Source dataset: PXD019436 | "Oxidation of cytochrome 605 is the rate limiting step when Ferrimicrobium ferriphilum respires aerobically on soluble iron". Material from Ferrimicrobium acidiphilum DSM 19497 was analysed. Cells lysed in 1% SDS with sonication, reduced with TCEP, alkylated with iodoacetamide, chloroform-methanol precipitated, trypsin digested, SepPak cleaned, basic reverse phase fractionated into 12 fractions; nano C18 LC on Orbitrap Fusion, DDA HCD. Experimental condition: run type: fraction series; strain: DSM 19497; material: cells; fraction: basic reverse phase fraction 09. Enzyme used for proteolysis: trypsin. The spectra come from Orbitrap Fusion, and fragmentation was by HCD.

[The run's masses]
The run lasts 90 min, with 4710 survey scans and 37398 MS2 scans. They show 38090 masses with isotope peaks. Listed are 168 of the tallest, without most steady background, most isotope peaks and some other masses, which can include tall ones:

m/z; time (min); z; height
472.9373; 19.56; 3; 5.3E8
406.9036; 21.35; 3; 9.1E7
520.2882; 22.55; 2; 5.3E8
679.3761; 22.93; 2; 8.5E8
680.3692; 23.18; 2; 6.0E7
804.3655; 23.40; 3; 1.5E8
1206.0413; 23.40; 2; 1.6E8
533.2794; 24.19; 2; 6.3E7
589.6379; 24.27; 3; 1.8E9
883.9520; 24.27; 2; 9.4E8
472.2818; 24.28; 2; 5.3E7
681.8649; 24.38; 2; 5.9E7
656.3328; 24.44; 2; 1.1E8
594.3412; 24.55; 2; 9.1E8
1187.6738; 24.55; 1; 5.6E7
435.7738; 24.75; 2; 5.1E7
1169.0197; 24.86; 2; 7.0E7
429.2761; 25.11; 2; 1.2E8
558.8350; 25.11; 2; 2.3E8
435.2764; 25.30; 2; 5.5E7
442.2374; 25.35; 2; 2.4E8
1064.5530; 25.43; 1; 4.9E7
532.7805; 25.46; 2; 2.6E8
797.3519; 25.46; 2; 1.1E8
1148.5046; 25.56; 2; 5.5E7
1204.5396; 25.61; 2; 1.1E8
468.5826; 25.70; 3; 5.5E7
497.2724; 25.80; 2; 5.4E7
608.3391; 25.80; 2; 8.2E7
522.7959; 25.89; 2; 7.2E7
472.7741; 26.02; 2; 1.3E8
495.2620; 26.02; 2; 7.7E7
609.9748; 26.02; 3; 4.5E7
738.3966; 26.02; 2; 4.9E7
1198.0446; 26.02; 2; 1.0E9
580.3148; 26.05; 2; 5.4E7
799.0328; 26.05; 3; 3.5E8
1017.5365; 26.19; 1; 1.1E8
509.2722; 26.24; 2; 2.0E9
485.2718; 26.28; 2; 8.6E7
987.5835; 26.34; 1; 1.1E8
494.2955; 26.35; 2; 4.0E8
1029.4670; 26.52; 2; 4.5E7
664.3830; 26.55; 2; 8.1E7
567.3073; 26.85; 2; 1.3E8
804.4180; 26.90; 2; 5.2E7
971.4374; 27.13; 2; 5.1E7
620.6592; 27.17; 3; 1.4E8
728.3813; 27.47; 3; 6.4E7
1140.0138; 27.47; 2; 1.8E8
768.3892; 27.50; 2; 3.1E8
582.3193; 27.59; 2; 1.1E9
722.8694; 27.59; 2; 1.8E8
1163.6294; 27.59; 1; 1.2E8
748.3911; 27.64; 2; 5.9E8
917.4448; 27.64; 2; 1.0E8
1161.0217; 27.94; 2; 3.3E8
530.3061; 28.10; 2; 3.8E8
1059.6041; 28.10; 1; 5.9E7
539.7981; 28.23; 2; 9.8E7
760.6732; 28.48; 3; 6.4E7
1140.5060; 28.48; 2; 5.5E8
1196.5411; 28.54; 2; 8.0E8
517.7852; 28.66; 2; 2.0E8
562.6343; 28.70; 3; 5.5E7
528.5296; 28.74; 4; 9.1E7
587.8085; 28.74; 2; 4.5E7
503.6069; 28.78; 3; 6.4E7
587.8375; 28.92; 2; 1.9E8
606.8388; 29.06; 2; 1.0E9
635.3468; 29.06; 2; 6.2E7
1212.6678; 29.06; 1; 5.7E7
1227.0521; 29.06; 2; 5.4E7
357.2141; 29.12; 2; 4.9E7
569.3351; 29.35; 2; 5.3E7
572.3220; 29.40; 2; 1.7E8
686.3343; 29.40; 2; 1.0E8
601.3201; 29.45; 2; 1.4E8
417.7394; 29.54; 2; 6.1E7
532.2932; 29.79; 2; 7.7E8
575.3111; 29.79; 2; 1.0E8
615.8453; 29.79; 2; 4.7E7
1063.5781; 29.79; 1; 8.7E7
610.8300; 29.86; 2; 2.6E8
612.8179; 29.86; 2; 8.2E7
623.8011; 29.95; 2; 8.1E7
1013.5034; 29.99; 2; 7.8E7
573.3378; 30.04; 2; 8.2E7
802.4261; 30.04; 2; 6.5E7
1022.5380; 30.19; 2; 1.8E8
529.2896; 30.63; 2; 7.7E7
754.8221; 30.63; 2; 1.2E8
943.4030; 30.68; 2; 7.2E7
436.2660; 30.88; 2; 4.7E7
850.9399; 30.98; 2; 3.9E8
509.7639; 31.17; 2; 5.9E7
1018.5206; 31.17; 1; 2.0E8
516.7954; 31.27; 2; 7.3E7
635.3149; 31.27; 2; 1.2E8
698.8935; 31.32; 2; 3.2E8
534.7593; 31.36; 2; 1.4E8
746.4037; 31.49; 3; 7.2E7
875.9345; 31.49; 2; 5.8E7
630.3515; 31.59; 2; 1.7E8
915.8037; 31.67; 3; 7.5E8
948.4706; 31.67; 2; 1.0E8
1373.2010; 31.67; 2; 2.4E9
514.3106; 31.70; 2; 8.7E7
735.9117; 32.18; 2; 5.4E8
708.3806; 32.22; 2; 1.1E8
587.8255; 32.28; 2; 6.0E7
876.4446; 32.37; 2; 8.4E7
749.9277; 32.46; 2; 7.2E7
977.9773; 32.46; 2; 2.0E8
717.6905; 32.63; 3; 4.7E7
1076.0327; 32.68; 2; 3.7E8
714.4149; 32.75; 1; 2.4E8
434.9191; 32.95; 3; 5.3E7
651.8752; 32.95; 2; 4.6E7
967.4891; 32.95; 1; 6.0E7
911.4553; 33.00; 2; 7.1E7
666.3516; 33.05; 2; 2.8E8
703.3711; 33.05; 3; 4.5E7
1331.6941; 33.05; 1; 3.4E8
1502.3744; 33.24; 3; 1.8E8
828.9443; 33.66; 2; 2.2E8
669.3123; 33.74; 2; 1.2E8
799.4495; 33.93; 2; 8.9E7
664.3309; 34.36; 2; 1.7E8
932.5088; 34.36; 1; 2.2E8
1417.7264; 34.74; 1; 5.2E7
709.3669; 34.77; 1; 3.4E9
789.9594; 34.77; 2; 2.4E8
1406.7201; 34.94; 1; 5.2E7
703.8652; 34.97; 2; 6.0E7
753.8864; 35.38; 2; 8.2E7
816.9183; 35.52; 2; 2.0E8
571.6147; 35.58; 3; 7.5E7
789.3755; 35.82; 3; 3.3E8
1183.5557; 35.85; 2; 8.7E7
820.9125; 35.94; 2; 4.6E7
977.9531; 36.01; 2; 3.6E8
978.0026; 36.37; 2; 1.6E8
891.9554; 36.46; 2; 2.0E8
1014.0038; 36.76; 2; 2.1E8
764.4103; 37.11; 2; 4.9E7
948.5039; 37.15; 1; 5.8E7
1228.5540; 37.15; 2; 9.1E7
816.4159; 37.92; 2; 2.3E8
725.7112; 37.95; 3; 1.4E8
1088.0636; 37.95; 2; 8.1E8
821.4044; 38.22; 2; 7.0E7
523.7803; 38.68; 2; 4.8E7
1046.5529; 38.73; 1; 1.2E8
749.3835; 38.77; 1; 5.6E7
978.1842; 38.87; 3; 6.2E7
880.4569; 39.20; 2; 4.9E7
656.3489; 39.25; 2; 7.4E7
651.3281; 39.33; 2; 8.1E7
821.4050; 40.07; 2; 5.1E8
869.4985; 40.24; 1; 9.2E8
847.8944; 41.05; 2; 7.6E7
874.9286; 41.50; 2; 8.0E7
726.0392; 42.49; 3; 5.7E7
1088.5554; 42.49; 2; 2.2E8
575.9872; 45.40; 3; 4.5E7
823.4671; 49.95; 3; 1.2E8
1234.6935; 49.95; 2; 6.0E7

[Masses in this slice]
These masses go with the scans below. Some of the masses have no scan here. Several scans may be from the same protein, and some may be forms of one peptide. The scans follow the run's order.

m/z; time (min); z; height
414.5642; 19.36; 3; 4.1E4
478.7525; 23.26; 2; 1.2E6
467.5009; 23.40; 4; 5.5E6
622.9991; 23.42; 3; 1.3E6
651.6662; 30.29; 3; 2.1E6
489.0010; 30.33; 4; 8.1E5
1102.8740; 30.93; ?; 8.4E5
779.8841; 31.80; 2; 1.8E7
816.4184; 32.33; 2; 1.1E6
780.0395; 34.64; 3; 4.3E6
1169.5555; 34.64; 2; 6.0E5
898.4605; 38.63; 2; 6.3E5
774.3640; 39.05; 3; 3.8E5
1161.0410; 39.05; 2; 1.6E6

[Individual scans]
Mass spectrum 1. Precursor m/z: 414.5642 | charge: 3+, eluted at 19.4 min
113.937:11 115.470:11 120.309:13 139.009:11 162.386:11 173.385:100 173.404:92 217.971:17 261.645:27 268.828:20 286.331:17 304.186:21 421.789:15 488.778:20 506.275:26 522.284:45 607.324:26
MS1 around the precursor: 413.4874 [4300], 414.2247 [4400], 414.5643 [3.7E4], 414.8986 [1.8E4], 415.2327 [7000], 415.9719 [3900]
Interpretation: LRHDITAM[Oxidation]IR (0.90)
Labelled peaks: [(261.645, "b4++"), (506.275, "y4"), (522.284, "b4"), (607.324, "y5")]

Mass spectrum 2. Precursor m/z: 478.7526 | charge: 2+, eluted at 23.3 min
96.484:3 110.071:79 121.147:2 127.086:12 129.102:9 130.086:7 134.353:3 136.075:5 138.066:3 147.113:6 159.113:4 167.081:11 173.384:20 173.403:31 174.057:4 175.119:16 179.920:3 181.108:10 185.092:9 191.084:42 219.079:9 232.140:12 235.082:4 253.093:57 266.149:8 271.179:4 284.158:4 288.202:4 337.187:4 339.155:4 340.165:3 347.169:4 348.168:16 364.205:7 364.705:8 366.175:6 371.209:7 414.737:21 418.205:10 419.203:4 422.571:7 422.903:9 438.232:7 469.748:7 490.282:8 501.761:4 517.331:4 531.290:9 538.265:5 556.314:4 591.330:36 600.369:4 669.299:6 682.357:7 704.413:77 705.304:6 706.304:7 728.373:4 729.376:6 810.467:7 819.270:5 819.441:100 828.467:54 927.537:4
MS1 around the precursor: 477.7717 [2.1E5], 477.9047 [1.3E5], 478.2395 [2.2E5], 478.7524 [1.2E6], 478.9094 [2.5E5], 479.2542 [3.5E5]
Interpretation: HDITAMIR (0.99)
Labelled peaks: [(110.071, "Imm-H"), (175.119, "y1"), (235.082, "b2-H2O"), (253.093, "b2"), (271.179, "y2-NH3"), (288.202, "y2"), (348.168, "b3-H2O"), (366.175, "b3"), (469.748, "precursor-H2O++"), (490.282, "y4"), (538.265, "b5"), (591.330, "y5"), (669.299, "b6"), (704.413, "y6"), (819.441, "y7")]

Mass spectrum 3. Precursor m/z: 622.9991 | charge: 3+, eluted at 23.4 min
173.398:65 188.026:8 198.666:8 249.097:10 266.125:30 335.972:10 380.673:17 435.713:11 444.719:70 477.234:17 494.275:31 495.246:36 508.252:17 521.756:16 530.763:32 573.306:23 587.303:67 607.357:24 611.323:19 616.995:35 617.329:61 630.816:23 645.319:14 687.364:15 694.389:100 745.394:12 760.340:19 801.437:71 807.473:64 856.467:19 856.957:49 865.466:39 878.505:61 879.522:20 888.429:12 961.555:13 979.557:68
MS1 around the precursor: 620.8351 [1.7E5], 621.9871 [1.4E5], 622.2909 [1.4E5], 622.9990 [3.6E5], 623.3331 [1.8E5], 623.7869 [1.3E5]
Interpretation: HQLEHDKTALSLGYVR (0.99)
Labelled peaks: [(249.097, "b2-NH3"), (266.125, "b2"), (380.673, "b6++"), (435.713, "b7-H2O++"), (444.719, "b7++"), (494.275, "y4"), (495.246, "b8++"), (508.252, "b4"), (521.756, "b9-H2O++"), (530.763, "b9++"), (587.303, "b10++"), (607.357, "y5"), (616.995, "precursor-H2O+++"), (617.329, "precursor-NH3+++"), (630.816, "b11++"), (687.364, "b12++"), (694.389, "y6"), (760.340, "b6"), (801.437, "y14++"), (807.473, "y7"), (856.467, "y15-H2O++"), (856.957, "y15-NH3++"), (865.466, "y15++"), (878.505, "y8"), (888.429, "b7"), (961.555, "y9-H2O"), (979.557, "y9")]

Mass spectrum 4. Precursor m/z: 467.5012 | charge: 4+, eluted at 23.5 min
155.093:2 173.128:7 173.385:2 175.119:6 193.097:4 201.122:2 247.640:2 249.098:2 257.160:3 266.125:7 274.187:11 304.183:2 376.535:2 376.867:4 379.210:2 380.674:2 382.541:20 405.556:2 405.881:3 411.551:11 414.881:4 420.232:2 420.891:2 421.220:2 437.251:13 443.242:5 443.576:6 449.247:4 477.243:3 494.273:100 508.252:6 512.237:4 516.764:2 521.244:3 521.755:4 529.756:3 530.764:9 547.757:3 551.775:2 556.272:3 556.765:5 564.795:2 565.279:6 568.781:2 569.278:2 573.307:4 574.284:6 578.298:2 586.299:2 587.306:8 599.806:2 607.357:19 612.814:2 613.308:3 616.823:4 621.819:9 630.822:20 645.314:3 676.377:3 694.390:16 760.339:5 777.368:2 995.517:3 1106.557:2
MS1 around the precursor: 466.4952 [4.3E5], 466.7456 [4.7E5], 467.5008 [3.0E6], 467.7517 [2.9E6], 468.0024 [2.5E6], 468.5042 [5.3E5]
The same neutral mass as scan 3, in a different charge state and at about the same time. Shared peaks include that scan's b6, b6++, b9++, b10++, b11++, y4, y5 and y6.
Interpretation: HQLEHDKTALSLGYVR (0.99)
Labelled peaks: [(173.128, "LS-CO internal"), (175.119, "y1"), (201.122, "LS internal"), (247.640, "y4++"), (249.098, "b2-NH3"), (257.160, "y2-NH3"), (266.125, "b2"), (274.187, "y2"), (304.183, "y5++"), (379.210, "b3"), (380.674, "b6++"), (437.251, "y3"), (477.243, "y4-NH3"), (494.273, "y4"), (508.252, "b4"), (521.755, "b9-H2O++"), (530.764, "b9++"), (578.298, "b10-H2O++"), (587.306, "b10++"), (607.357, "y5"), (621.819, "b11-H2O++"), (630.822, "b11++"), (645.314, "b5"), (676.377, "y6-H2O"), (694.390, "y6"), (760.339, "b6")]

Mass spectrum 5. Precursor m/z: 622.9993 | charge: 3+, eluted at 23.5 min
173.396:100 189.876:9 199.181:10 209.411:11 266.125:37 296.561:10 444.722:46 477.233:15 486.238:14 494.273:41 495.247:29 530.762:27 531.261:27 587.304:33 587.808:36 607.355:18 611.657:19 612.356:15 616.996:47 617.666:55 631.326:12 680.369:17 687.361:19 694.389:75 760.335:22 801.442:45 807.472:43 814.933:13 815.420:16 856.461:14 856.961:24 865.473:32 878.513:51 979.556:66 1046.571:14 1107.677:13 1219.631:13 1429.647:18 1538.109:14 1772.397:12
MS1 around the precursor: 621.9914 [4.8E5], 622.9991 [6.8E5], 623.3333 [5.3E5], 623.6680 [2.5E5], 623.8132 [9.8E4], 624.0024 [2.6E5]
Same neutral mass as scan 4, in a different charge state and at about the same time. Recurring here: that scan's b2, b6, b9++, b10++, y4, y5 and y6.
Interpretation: HQLEHDKTALSLGYVR (0.99)
Labelled peaks: [(266.125, "b2"), (444.722, "b7++"), (486.238, "b8-H2O++"), (494.273, "y4"), (495.247, "b8++"), (530.762, "b9++"), (531.261, "b9++ M+1"), (587.304, "b10++"), (587.808, "b10++ M+1"), (607.355, "y5"), (616.996, "precursor-H2O+++"), (680.369, "y12++"), (687.361, "b12++"), (694.389, "y6"), (760.335, "b6"), (801.442, "y14++"), (807.472, "y7"), (856.461, "y15-H2O++"), (856.961, "y15-NH3++"), (865.473, "y15++"), (878.513, "y8"), (979.556, "y9")]

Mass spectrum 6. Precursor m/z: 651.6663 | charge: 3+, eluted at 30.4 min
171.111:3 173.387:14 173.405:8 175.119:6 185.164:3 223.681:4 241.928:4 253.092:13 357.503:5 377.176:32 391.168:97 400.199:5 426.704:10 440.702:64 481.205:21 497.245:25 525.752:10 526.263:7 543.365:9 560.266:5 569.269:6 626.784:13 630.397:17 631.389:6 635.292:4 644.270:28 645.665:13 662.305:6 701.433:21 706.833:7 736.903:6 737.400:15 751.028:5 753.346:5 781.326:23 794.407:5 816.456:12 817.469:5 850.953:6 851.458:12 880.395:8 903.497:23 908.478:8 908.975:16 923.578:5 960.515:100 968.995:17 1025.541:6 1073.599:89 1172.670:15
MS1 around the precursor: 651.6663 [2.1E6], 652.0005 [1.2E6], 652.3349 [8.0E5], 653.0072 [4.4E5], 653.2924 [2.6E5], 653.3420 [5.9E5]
Interpretation: HDLDYHVLGSDASGIVVR (0.99)
Labelled peaks: [(171.111, "LG internal"), (175.119, "y1"), (253.092, "b2"), (391.168, "b6++"), (400.199, "YHV internal"), (440.702, "b7++"), (481.205, "b4"), (497.245, "b8++"), (525.752, "b9++"), (543.365, "y5"), (560.266, "b10-H2O++"), (569.269, "b10++"), (626.784, "b11++"), (630.397, "y6"), (644.270, "b5"), (645.665, "precursor-H2O+++"), (662.305, "b12++"), (701.433, "y7"), (736.903, "y14++"), (781.326, "b6"), (794.407, "y15++"), (816.456, "y8"), (850.953, "y16++"), (851.458, "y16++ M+1"), (880.395, "b7"), (903.497, "y9"), (908.478, "y17++"), (908.975, "y17++ M+1"), (960.515, "y10"), (1073.599, "y11"), (1172.670, "y12")]

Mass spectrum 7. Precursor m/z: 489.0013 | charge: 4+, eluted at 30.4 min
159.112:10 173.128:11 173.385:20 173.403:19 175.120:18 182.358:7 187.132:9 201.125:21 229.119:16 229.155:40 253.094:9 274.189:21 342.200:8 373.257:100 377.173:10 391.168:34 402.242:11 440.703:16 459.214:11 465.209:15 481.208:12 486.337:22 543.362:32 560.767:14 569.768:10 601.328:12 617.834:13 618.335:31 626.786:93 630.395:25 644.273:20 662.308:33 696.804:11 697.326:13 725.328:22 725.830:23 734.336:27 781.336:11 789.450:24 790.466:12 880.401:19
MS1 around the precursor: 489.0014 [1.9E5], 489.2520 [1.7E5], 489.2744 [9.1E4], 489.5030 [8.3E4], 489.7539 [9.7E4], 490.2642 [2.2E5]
Same neutral mass as scan 6, at another charge and at about the same time. The peaks in common include scan 6's b6++, b7, b7++, b11++, b12++, y1, y5 and y6.
Interpretation: HDLDYHVLGSDASGIVVR (0.99)
Labelled peaks: [(175.120, "y1"), (187.132, "y3++"), (201.125, "DL-CO internal"), (229.119, "DL internal"), (253.094, "b2"), (274.189, "y2"), (373.257, "y3"), (391.168, "b6++"), (440.703, "b7++"), (481.208, "b4"), (486.337, "y4"), (543.362, "y5"), (626.786, "b11++"), (630.395, "y6"), (644.273, "b5"), (662.308, "b12++"), (696.804, "b13-H2O++"), (725.328, "b14-H2O++"), (725.830, "b14-H2O++ M+1"), (734.336, "b14++"), (781.336, "b6"), (880.401, "b7")]

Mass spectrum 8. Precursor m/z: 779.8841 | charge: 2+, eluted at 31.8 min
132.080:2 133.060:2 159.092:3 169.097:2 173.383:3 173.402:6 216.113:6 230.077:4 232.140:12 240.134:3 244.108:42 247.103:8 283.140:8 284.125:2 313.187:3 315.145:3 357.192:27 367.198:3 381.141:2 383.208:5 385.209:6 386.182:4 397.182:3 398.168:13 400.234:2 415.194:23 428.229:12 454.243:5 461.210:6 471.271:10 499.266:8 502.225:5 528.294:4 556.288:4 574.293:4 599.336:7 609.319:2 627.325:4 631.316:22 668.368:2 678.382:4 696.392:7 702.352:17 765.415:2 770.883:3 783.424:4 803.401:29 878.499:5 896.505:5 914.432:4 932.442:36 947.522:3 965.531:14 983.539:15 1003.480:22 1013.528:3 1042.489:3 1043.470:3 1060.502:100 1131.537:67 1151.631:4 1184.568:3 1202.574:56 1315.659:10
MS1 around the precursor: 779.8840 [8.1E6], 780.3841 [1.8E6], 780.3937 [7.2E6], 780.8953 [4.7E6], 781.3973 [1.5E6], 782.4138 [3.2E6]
Interpretation: GWLAAGAETAGLNDGR (0.99)
Labelled peaks: [(159.092, "Imm-W"), (216.113, "a2"), (230.077, "ND internal"), (232.140, "y2"), (244.108, "b2"), (313.187, "LAAG internal"), (357.192, "b3"), (400.234, "a4"), (428.229, "b4"), (461.210, "y4"), (471.271, "a5"), (499.266, "b5"), (528.294, "a6"), (556.288, "b6"), (574.293, "y5"), (609.319, "b7-H2O"), (627.325, "b7"), (631.316, "y6"), (702.352, "y7"), (770.883, "precursor-H2O++"), (803.401, "y8"), (914.432, "y9-H2O"), (932.442, "y9"), (1003.480, "y10"), (1042.489, "y11-H2O"), (1043.470, "y11-NH3"), (1060.502, "y11"), (1131.537, "y12"), (1184.568, "y13-H2O"), (1202.574, "y13"), (1315.659, "y14")]

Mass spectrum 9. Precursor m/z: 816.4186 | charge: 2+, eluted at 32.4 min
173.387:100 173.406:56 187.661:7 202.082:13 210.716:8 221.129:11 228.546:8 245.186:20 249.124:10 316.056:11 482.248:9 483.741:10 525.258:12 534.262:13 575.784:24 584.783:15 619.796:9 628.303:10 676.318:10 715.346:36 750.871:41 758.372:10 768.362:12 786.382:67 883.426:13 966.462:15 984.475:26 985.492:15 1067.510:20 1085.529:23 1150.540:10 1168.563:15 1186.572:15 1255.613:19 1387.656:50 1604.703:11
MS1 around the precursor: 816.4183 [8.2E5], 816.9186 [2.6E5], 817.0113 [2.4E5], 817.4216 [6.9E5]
Interpretation: TFITHDAPTTTSNLL (0.99)
Labelled peaks: [(202.082, "SN internal"), (221.129, "a2"), (245.186, "y2"), (249.124, "b2"), (483.741, "b9-H2O++"), (534.262, "b10-H2O++"), (584.783, "b11-H2O++"), (628.303, "b12-H2O++"), (715.346, "b6"), (750.871, "b14++"), (768.362, "b7-H2O"), (786.382, "b7"), (883.426, "b8"), (966.462, "b9-H2O"), (984.475, "b9"), (1067.510, "b10-H2O"), (1085.529, "b10"), (1168.563, "b11-H2O"), (1186.572, "b11"), (1255.613, "b12-H2O"), (1387.656, "b13")]

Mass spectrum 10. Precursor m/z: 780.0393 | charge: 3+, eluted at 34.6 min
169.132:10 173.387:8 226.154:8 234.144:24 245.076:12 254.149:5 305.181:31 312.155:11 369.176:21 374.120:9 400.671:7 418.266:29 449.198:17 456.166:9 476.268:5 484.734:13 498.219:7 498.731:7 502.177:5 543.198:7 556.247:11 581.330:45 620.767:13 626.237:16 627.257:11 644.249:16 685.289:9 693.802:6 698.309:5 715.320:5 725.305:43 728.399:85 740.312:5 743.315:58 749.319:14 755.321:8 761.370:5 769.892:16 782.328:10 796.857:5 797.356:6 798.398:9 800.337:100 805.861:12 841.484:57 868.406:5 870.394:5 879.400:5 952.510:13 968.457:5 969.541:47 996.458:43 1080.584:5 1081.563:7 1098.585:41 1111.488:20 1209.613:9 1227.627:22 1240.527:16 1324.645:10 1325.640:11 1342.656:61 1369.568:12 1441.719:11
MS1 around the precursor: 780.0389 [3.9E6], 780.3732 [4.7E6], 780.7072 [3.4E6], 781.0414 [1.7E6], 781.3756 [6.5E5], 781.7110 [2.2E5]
Interpretation: C[Carbamidomethyl]SHASTVGPVDEEQLFYLASK (0.99)
Labelled peaks: [(234.144, "y2"), (245.076, "DE internal"), (254.149, "VGP internal"), (305.181, "y3"), (312.155, "PVD internal"), (369.176, "GPVD internal"), (374.120, "DEE internal"), (400.671, "b8++"), (418.266, "y4"), (449.198, "b9++"), (456.166, "b4"), (476.268, "y8-H2O++"), (498.731, "b10++"), (502.177, "DEEQ internal"), (543.198, "b5"), (556.247, "b11++"), (581.330, "y5"), (620.767, "b12++"), (626.237, "b6-H2O"), (644.249, "b6"), (685.289, "b13++"), (715.320, "a7"), (725.305, "b7-H2O"), (728.399, "y6"), (740.312, "b14-H2O++"), (743.315, "b7"), (749.319, "b14++"), (769.892, "y13++"), (782.328, "b8-H2O"), (796.857, "b15-H2O++"), (797.356, "b15-H2O++ M+1"), (798.398, "y14++"), (800.337, "b8"), (805.861, "b15++"), (841.484, "y7"), (870.394, "b16-H2O++"), (879.400, "b16++"), (952.510, "y8-NH3"), (968.457, "a10"), (969.541, "y8"), (996.458, "b10"), (1080.584, "y9-H2O"), (1081.563, "y9-NH3"), (1098.585, "y9"), (1111.488, "b11"), (1209.613, "y10-H2O"), (1227.627, "y10"), (1240.527, "b12"), (1324.645, "y11-H2O"), (1325.640, "y11-H2O M+1"), (1342.656, "y11"), (1369.568, "b13"), (1441.719, "y12")]

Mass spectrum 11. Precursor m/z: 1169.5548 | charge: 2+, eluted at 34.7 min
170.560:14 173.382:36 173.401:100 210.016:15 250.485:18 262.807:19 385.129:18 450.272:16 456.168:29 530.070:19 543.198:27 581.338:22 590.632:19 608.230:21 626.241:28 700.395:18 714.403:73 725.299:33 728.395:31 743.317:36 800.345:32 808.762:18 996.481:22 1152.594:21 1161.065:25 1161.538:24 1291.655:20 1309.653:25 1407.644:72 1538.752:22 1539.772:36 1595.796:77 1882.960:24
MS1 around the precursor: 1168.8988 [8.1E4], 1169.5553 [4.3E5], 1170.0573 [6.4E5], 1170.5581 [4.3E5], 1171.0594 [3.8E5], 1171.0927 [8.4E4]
Same neutral mass as scan 10, in a different charge state and at about the same time. Recurring here: that scan's b4, b5, b7, b8, y5 and y6.
Interpretation: C[Carbamidomethyl]SHASTVGPVDEEQLFYLASK (0.90)
Labelled peaks: [(385.129, "b3"), (456.168, "b4"), (543.198, "b5"), (581.338, "y5"), (626.241, "b6-H2O"), (725.299, "b7-H2O"), (728.395, "y6"), (743.317, "b7"), (800.345, "b8"), (1538.752, "y13"), (1595.796, "y14"), (1882.960, "y17")]

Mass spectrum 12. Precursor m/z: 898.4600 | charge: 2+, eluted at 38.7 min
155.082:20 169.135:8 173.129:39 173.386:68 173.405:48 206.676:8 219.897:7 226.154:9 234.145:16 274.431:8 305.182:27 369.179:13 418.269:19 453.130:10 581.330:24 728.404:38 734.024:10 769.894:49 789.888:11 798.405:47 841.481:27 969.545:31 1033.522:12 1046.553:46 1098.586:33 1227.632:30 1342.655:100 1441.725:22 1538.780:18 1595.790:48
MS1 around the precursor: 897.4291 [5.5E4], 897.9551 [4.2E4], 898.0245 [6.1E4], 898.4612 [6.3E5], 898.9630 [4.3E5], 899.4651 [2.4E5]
Relative to scan 11, this peptide measures about 542.19 Da lighter. The peaks in common include scan 11's y5, y6, y13 and y14.
Interpretation: TVGPVDEEQLFYLASK (0.99)
Labelled peaks: [(155.082, "GP internal"), (173.129, "a2"), (234.145, "y2"), (305.182, "y3"), (369.179, "GPVD internal"), (418.269, "y4"), (581.330, "y5"), (728.404, "y6"), (769.894, "y13++"), (789.888, "y14-NH3++"), (798.405, "y14++"), (841.481, "y7"), (969.545, "y8"), (1098.586, "y9"), (1227.632, "y10"), (1342.655, "y11"), (1441.725, "y12"), (1538.780, "y13"), (1595.790, "y14")]

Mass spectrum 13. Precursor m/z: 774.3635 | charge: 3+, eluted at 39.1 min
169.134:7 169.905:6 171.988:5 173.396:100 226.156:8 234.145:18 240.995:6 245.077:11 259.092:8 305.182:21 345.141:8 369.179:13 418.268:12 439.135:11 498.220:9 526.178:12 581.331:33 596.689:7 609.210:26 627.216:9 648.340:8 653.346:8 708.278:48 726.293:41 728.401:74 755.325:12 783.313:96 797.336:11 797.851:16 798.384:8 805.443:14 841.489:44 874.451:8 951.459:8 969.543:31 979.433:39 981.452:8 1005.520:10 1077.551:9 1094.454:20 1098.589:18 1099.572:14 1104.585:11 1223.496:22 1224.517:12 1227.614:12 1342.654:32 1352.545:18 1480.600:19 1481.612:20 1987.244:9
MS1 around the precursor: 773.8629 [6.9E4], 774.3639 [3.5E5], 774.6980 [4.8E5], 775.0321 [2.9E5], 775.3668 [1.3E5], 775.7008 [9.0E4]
Relative to scan 11, this peptide measures about 17.03 Da lighter. The peaks in common include that scan's y5 and y6. Shifted by that mass: that scan's b4 to 439.135, b5 to 526.178, b7 to 726.293, b8 to 783.313.
Interpretation: C[Pyro-carbamidomethyl]SHASTVGPVDEEQLFYLASK (0.70) / another sequence or form (0.30)
Labelled peaks: [(234.145, "y2"), (245.077, "DE internal"), (259.092, "EE internal"), (305.182, "y3"), (369.179, "GPVD internal"), (418.268, "y4"), (439.135, "b4"), (526.178, "b5"), (581.331, "y5"), (609.210, "b6-H2O"), (627.216, "b6"), (708.278, "b7-H2O"), (726.293, "b7"), (728.401, "y6"), (783.313, "b8"), (797.336, "b15++"), (841.489, "y7"), (969.543, "y8"), (979.433, "b10"), (1094.454, "b11"), (1098.589, "y9"), (1223.496, "b12"), (1227.614, "y10"), (1342.654, "y11"), (1352.545, "b13"), (1480.600, "b14"), (1481.612, "b14 M+1")]

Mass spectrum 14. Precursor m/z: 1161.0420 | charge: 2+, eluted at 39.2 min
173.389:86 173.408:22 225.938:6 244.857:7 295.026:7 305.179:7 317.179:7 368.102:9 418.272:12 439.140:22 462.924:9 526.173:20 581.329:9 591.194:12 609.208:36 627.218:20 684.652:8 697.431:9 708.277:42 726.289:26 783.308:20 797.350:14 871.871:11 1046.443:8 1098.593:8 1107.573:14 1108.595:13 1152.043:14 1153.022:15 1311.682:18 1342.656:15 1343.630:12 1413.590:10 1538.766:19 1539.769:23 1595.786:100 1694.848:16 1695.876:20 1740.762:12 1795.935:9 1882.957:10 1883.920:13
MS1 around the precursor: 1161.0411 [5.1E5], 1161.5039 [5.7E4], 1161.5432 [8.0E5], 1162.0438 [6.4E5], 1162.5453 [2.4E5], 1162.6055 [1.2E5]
Compared with scan 11, the neutral mass is about 17.03 Da lighter. Shared peaks include that scan's y5, y13, y14 and y17. Moved by the same mass: scan 11's b3 to 368.102, b4 to 439.140, b5 to 526.173, b7 to 726.289, b8 to 783.308.
Interpretation: C[Pyro-carbamidomethyl]SHASTVGPVDEEQLFYLASK (0.70) / another sequence or form (0.30)
Labelled peaks: [(305.179, "y3"), (368.102, "b3"), (418.272, "y4"), (439.140, "b4"), (526.173, "b5"), (581.329, "y5"), (609.208, "b6-H2O"), (627.218, "b6"), (708.277, "b7-H2O"), (726.289, "b7"), (783.308, "b8"), (797.350, "b15++"), (1098.593, "y9"), (1152.043, "precursor-H2O++"), (1342.656, "y11"), (1538.766, "y13"), (1539.769, "y13 M+1"), (1595.786, "y14"), (1694.848, "y15"), (1740.762, "b16"), (1795.935, "y16"), (1882.957, "y17")]

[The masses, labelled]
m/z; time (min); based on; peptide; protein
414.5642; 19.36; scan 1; LRHDITAM[Oxidation]IR; mca4
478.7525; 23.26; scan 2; HDITAMIR; mca4
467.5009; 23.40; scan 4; HQLEHDKTALSLGYVR; sufD
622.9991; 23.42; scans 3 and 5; HQLEHDKTALSLGYVR; sufD
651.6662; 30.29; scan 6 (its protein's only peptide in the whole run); HDLDYHVLGSDASGIVVR; ccr (rests on one peptide)
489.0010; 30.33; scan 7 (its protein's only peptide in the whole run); HDLDYHVLGSDASGIVVR; ccr (rests on one peptide)
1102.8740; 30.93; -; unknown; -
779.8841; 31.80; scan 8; GWLAAGAETAGLNDGR; mca4
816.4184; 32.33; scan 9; TFITHDAPTTTSNLL; sufD
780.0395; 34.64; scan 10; C[Carbamidomethyl]SHASTVGPVDEEQLFYLASK; sufD
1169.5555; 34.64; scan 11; C[Carbamidomethyl]SHASTVGPVDEEQLFYLASK; sufD
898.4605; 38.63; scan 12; TVGPVDEEQLFYLASK; sufD
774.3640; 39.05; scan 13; C[Pyro-carbamidomethyl]SHASTVGPVDEEQLFYLASK (uncertain); sufD, if the peptide is right
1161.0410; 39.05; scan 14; C[Pyro-carbamidomethyl]SHASTVGPVDEEQLFYLASK (uncertain); sufD, if the peptide is right

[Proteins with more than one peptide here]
- Scans 1, 2 and 8: 3 peptides of Mycothiol S-conjugate amidase (mca4, A0A0D8FSH4). These scans cover residues 98-107 and 214-229 of its 240 residues.
- Scans 3, 4, 5, 9, 10, 11 and 12: 4 peptides of FeS cluster assembly protein SufD (sufD, A0A0D8FYZ7). These scans cover residues 196-211, 265-279 and 337-357 of its 399 residues. Scans 13 and 14 may belong here too.